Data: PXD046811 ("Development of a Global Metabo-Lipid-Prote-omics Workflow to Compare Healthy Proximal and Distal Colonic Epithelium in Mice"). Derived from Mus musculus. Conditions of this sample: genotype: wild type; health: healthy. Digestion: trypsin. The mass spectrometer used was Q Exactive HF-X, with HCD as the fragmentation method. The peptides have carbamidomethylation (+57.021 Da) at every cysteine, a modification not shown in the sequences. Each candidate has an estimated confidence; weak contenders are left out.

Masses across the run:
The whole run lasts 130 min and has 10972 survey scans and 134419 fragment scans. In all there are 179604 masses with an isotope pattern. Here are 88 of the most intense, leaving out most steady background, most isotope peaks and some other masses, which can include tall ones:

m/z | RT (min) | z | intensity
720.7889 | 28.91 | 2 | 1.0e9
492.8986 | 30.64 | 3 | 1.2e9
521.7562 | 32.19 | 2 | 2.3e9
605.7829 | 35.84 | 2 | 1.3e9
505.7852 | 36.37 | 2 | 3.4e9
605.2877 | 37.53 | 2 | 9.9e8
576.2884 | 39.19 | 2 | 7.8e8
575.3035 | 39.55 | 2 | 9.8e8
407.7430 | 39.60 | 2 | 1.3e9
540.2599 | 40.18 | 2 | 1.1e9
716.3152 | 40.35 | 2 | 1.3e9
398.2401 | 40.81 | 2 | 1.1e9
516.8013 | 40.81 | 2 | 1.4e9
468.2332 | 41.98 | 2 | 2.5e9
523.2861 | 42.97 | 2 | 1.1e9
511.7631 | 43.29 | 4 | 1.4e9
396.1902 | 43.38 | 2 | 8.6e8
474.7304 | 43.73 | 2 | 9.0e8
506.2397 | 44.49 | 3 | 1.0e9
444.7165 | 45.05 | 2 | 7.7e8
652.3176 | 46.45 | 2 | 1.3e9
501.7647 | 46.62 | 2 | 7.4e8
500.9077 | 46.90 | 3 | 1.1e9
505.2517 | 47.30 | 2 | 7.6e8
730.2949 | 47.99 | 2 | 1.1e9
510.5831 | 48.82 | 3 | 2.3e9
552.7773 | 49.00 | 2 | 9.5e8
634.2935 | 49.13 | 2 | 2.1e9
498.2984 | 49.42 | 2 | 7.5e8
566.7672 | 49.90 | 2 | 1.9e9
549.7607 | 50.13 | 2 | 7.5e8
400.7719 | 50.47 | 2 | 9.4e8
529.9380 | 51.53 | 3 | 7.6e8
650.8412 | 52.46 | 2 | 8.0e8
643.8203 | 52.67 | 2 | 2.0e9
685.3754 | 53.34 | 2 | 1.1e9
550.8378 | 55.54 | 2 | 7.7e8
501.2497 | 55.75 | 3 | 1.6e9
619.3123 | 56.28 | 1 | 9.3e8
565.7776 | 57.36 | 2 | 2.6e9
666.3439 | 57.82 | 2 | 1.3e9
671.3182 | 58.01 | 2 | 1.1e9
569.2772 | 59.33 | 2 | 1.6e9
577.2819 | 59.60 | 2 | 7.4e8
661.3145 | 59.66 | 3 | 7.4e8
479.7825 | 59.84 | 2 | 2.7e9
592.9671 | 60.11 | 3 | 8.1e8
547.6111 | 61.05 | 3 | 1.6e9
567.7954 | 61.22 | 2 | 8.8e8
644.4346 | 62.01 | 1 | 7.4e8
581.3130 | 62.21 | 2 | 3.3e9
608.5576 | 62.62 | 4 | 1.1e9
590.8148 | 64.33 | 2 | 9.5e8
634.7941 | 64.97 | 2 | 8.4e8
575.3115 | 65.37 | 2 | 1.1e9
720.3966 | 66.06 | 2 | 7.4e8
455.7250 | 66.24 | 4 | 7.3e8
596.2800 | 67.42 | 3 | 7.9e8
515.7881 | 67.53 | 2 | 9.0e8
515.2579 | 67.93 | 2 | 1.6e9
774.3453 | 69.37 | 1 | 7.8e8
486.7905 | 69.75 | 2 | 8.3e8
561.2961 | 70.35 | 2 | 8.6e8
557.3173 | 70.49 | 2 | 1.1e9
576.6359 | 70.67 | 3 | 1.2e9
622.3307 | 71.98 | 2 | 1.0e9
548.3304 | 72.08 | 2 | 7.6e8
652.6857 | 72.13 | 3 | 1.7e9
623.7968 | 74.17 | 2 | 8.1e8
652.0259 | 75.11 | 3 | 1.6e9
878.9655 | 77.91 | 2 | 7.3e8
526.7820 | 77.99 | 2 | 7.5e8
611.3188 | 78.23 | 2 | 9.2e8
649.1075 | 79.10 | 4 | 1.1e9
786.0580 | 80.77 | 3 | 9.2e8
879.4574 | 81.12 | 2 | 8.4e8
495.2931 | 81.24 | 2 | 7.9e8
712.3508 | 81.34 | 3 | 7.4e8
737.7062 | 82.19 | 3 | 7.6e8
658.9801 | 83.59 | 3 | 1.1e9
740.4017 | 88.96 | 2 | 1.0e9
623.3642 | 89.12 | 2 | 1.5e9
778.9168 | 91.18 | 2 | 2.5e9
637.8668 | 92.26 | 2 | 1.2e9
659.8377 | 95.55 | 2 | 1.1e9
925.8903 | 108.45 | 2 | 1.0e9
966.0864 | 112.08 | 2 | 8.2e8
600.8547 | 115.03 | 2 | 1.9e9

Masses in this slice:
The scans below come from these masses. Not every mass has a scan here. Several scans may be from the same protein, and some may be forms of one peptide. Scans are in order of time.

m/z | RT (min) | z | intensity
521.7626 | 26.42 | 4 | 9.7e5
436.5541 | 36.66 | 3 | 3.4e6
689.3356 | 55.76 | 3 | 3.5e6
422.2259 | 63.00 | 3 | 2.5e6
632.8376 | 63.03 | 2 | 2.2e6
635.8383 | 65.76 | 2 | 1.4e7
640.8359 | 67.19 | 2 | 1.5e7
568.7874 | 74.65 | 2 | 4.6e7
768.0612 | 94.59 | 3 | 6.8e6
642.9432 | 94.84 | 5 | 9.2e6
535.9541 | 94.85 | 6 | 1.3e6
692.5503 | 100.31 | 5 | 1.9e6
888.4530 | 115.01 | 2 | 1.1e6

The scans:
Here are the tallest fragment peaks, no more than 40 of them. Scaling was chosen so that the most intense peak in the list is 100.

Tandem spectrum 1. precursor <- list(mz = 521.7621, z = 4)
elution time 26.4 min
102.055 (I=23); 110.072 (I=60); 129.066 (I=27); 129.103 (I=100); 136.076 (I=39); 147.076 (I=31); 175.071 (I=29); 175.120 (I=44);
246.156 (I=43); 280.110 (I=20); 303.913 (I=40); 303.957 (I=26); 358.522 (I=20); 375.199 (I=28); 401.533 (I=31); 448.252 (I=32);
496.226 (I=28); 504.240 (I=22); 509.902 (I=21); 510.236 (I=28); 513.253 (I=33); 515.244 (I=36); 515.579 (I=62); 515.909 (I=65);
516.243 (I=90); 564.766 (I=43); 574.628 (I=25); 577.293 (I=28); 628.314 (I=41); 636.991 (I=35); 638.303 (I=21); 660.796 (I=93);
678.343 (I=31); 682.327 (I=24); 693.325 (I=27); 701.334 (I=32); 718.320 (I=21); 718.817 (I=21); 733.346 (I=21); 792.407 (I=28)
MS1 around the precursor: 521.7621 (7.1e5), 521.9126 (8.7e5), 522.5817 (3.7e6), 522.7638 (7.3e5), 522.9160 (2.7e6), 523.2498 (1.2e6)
Assignments: 110.072 is imm H | 175.120 is y1+ | 636.991 is y17+++ | 147.076 is a2+ | 175.071 is b2+ | 792.407 is y14++ | 375.199 is y3+ | 102.055 is imm E
Possible peptides: {"SSTSHSQSLTHKDQAIAER selected as M+1": "30%", "anything else": "70%"}

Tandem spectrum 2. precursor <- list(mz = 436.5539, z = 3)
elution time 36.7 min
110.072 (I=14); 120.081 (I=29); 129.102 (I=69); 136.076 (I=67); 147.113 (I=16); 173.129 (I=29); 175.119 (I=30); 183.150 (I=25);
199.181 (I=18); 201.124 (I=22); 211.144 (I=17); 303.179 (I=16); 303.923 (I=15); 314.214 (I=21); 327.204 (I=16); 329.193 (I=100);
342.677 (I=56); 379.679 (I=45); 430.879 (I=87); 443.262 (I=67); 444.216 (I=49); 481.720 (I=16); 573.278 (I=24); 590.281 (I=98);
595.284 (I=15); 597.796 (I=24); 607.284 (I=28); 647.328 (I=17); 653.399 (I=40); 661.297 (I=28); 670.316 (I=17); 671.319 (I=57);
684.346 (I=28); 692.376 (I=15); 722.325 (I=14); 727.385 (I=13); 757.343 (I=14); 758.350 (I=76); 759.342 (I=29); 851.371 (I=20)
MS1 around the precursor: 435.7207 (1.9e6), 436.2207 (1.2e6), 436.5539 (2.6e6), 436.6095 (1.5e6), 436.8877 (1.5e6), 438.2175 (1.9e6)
Assignments: 329.193 is y3+ | 590.281 is y10++ | 430.879 is p-NH3+++ | 136.076 is imm Y | 342.677 is b6-NH3++ | 444.216 is y4+ | 175.119 is y1+ | 120.081 is imm F | 684.346 is b6-NH3+ | 607.284 is y5+ | 851.371 is y7-H2O+ | 481.720 is b8-NH3++
Possible peptides: {"KGRPFDYN(deam)GPR": "99%"}

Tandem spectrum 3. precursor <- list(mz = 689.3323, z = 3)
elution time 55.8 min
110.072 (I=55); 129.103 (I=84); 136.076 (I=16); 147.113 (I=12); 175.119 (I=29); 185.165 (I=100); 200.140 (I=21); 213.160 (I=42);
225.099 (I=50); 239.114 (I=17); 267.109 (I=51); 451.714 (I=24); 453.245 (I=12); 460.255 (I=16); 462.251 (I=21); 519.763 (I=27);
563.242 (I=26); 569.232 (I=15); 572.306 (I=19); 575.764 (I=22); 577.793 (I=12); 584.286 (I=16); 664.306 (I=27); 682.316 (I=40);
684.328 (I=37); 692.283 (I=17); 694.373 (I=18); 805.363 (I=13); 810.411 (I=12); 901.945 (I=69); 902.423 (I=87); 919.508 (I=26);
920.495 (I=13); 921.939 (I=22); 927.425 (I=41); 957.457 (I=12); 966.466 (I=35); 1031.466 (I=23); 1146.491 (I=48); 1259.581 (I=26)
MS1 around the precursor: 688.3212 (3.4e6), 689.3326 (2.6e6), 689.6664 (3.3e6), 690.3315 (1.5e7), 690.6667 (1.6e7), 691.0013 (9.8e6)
Assignments: 185.165 is a2+ | 213.160 is b2+ | 927.425 is y16++ | 136.076 is imm Y
Possible peptides: {"LVAENLKEEYQEDGKEAT": "60%", "anything else": "40%"}

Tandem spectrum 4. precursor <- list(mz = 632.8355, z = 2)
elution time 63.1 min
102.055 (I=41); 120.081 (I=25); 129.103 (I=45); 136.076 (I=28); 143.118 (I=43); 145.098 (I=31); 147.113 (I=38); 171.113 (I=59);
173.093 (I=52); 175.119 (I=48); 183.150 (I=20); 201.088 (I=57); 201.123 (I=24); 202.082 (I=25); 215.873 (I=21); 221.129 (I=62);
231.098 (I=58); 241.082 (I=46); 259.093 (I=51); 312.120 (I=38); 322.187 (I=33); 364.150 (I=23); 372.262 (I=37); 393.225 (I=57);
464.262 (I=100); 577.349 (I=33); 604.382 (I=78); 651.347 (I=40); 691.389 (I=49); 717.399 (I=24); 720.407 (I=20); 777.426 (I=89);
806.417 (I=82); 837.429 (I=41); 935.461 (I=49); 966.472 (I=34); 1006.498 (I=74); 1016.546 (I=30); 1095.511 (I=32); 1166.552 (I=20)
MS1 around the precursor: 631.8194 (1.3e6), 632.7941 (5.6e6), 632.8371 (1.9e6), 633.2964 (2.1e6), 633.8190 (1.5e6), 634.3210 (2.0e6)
Assignments: 221.129 is a2+ | 129.103 is y1-H2O+ | 147.113 is y1+ | 372.262 is y3+ | 1016.546 is y9+ | 120.081 is imm F | 717.399 is y6+ | 364.150 is b3+
Possible peptides: {"TFDAIVMDPKK": "90%"}
Further peaks fit a co-eluting peptide: VAEEWAQGTFK, 2+, precursor 633.31. Ions: 171.113 is b2+ | 651.347 is y6+ | 837.429 is y7+ | 966.472 is y8+ | 1095.511 is y9+ | 1166.552 is y10+

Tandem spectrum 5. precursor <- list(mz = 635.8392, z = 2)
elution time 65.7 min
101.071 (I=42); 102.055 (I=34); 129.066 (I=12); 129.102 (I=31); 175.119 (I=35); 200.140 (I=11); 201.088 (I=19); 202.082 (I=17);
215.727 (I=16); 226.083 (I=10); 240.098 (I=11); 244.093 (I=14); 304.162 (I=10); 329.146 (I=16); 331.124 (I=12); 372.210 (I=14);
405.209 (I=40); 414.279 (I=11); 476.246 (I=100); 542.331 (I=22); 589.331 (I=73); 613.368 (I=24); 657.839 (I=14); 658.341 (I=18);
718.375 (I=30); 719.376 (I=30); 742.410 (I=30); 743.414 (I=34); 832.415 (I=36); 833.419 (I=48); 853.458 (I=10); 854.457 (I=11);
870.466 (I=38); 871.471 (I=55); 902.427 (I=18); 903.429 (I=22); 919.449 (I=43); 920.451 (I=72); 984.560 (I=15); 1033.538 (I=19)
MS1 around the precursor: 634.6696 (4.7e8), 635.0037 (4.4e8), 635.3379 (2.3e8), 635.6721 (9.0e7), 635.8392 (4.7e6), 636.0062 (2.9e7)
Assignments: none
Possible peptides: unidentified
Part of the spectrum fits: KATLQAEQLSNELATER, 3+, precursor 634.67. Ions: 175.119 is y1+ | 200.140 is b2+ | 304.162 is y2+ | 405.209 is y3+ | 476.246 is y4+ | 542.331 is b5+ | 589.331 is y5+ | 613.368 is b6+ | 718.375 is y6+ | 742.410 is b7+ | 832.415 is y7+ | 870.466 is b8+ | 919.449 is y8+

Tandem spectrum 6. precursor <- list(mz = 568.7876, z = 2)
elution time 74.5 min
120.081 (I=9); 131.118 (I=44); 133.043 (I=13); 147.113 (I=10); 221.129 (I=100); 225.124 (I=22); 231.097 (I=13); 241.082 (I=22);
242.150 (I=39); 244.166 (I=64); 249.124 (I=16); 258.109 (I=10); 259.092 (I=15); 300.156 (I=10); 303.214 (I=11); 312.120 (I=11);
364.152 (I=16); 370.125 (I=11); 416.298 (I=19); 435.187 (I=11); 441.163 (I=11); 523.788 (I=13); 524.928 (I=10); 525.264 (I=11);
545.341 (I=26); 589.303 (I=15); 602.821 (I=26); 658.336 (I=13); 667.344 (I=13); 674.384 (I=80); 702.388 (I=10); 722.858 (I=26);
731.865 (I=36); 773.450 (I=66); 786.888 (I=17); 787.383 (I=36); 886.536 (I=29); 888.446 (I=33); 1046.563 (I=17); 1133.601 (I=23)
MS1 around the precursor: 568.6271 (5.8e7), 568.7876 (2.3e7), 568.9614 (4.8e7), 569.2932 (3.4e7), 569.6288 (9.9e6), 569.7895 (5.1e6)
Against scan 4, the neutral mass is about 128.10 Da lighter. The peaks in common include scan 4's b3+ and y1+. Moved by the same mass: scan 4's y3+ to 244.166 (y2+ here), y6+ to 589.303 (y5+ here), y9+ to 888.446 (y8+ here).
Assignments: 221.129 is a2+ | 244.166 is y2+ | 888.446 is y8+ | 364.152 is b3+ | 249.124 is b2+ | 589.303 is y5+ | 435.187 is b4+ | 300.156 is internal-DAI | 702.388 is y6+ | 147.113 is y1+ | 120.081 is imm F
Possible peptides: {"TFDAIVMDPK": "99%"}
Further peaks fit a co-eluting peptide: IQEEASCLVEELRK, 3+, precursor 568.63. Ions: 242.150 is b2+ | 303.214 is y2+ | 416.298 is y3+ | 545.341 is y4+ | 674.384 is y5+ | 773.450 is y6+ | 886.536 is y7+ | 1046.563 is y8+ | 1133.601 is y9+

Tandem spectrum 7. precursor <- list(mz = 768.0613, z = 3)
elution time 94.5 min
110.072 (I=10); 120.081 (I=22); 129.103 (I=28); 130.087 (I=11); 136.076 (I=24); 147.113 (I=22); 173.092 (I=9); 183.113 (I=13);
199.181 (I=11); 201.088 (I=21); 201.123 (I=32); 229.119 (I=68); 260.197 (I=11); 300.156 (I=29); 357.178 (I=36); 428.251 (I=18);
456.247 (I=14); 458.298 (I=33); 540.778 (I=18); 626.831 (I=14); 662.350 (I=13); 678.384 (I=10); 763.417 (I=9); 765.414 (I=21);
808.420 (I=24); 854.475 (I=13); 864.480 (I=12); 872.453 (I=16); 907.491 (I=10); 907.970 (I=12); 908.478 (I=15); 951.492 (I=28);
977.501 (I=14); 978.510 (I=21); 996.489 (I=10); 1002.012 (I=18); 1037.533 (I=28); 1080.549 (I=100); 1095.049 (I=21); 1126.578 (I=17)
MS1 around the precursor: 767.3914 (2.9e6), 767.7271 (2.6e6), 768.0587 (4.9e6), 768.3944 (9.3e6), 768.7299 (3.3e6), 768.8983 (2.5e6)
Assignments: 229.119 is b2+ | 458.298 is y4+ | 201.123 is a2+ | 300.156 is b3+ | 951.492 is y18++ | 129.103 is y1-H2O+ | 1037.533 is y20++ | 136.076 is imm Y | 147.113 is y1+ | 120.081 is imm F | 1095.049 is y21++ | 765.414 is y7+ | 1002.012 is y19++ | 1126.578 is y10+ | 872.453 is y16++ | 908.478 is y17++ 13C | 662.350 is y12-H2O++ | 864.480 is y8+ | 907.970 is y17++ | 260.197 is y2+ | 130.087 is y1-NH3+ | 678.384 is y6+ | 173.092 is internal-AT | 763.417 is y14++
Possible peptides: {"IDATSASMLASKFDVSGYPTIK": "99%"}

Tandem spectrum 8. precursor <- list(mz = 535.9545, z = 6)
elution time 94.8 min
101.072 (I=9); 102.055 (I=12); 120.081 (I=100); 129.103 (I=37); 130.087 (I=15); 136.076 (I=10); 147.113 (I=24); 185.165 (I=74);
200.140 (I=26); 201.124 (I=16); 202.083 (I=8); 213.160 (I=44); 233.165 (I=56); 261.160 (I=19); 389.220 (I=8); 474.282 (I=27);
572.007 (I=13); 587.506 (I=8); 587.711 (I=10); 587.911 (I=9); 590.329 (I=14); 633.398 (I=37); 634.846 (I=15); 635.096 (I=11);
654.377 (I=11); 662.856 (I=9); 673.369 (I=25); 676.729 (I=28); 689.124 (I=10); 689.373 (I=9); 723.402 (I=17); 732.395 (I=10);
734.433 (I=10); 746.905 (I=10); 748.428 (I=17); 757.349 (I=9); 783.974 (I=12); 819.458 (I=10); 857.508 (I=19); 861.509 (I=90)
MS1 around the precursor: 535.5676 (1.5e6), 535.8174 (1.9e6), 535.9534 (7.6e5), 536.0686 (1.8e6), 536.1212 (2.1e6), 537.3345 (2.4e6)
Assignments: 120.081 is imm F | 233.165 is a2+ | 129.103 is y1-H2O+ | 474.282 is y12+++ | 147.113 is y1+ | 261.160 is b2+ | 130.087 is y1-NH3+ | 590.329 is y10++ | 102.055 is imm E | 654.377 is y11++ | 136.076 is imm Y | 101.072 is imm Q | 389.220 is b3+
Possible peptides: {"FLQASEDLLKEHYTDLKDRPFFTGLVK": "90%"}

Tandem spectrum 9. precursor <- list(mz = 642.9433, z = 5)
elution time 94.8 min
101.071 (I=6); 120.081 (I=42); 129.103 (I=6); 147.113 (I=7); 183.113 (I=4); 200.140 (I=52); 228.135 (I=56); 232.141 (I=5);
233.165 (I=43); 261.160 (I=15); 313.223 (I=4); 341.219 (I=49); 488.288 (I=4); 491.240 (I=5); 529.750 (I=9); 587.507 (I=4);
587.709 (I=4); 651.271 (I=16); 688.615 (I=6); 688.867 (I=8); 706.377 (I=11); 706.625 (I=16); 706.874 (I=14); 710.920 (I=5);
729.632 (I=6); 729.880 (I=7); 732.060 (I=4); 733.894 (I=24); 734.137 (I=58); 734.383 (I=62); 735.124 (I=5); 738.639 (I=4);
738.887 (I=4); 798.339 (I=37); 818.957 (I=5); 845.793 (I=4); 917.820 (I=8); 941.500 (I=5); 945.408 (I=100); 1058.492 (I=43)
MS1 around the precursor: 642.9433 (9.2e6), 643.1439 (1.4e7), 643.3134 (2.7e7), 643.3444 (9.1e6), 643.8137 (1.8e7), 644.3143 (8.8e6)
Assignments: 233.165 is a2+ | 120.081 is imm F | 261.160 is b2+ | 917.820 is y23+++ | 147.113 is y1+ | 101.071 is imm Q | 129.103 is y1-H2O+ | 818.957 is y14++ | 941.500 is y24+++ | 710.920 is y12++ | 845.793 is y21+++ | 732.060 is y18+++
Possible peptides: {"FLQASEDLLKEHYTDLKDRPFFTGLVK": "90%"}
Further peaks fit a co-eluting peptide: NLIFFCQMGR, 2+, precursor 643.31. Ions: 228.135 is b2+ | 232.141 is y2+ | 341.219 is b3+ | 488.288 is b4+ | 491.240 is y4+ | 651.271 is y5+ | 798.339 is y6+ | 945.408 is y7+ | 1058.492 is y8+

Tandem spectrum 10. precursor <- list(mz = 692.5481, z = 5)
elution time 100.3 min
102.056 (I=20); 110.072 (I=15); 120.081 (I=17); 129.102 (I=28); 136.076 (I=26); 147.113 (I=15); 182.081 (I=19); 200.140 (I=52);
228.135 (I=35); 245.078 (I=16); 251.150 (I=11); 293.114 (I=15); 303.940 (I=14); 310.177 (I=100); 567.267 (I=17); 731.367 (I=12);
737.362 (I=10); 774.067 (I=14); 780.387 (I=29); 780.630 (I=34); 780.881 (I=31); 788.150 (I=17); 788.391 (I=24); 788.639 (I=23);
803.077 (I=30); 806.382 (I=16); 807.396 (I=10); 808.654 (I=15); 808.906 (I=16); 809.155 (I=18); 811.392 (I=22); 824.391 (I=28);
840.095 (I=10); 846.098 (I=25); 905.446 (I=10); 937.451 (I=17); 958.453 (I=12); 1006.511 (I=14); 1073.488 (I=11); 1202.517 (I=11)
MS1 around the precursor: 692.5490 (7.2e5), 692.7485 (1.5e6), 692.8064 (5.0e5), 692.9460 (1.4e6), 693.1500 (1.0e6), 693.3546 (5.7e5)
Assignments: 310.177 is y2+ | 200.140 is a2+ | 228.135 is b2+ | 803.077 is y19+++ | 824.391 is b8+ | 129.102 is y1-H2O+ | 136.076 is imm Y | 846.098 is y20+++ | 102.056 is imm E | 120.081 is imm F | 806.382 is b8-H2O+ | 147.113 is y1+ | 110.072 is imm H | 1006.511 is y8+ | 774.067 is y18+++ | 251.150 is internal-IH | 737.362 is b7+ | 905.446 is b9-H2O+
Possible peptides: {"NIIHGSDSVESAEKEIHLW(diox)FKPEELIDYK": "30%", "anything else": "70%"}

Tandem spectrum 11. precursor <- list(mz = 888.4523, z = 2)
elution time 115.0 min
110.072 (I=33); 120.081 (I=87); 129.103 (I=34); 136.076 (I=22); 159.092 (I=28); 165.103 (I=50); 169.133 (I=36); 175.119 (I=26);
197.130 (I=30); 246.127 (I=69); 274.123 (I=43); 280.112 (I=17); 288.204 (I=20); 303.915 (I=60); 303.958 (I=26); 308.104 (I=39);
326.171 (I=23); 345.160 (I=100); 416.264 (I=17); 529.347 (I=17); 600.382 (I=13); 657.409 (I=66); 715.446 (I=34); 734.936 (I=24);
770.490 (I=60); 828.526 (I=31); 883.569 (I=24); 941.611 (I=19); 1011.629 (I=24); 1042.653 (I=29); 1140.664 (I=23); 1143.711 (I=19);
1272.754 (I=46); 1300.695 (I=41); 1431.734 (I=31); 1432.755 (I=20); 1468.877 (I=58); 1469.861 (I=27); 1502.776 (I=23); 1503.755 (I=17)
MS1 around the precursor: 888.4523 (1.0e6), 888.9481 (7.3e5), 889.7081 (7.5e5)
Assignments: 345.160 is b3+ | 246.127 is a2+ | 657.409 is y6+ | 770.490 is y7+ | 274.123 is b2+ | 1300.695 is y11+ | 1431.734 is y12+ | 175.119 is y1+ | 883.569 is y8+ | 1011.629 is y9+ | 1140.664 is y10+ | 1502.776 is y13+ | 529.347 is y4+ | 416.264 is y3+ | 600.382 is y5+
Possible peptides: {"CLAMCEQILGALLQR": "99%"}

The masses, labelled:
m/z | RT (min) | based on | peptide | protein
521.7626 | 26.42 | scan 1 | SSTSHSQSLTHKDQAIAER selected as M+1 (only a guess) | Zfyve19, if the peptide is right
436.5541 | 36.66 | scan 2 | KGRPFDYN(deam)GPR | Pdia4
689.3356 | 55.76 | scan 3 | LVAENLKEEYQEDGKEAT (uncertain) | Ano10, if the peptide is right
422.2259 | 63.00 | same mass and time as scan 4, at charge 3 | TFDAIVMDPKK | Pdia4
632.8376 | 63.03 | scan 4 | TFDAIVMDPKK | Pdia4
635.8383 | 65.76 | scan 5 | unknown | -
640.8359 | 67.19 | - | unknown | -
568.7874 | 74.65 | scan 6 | TFDAIVMDPK | Pdia4
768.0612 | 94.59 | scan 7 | IDATSASMLASKFDVSGYPTIK | Pdia4
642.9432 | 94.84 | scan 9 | FLQASEDLLKEHYTDLKDRPFFTGLVK | Nme1nme2
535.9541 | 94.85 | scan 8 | FLQASEDLLKEHYTDLKDRPFFTGLVK | Nme1nme2
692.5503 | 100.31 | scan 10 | NIIHGSDSVESAEKEIHLW(diox)FKPEELIDYK (only a guess) | Nme1nme2, if the peptide is right
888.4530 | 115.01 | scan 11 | CLAMCEQILGALLQR | Renbp

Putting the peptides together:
- Scans 2, 4, 6 and 7: 4 peptides of Protein disulfide-isomerase A4 (Pdia4, P08003). These scans cover residues 113-134, 253-263 and 527-537 of its 638 residues.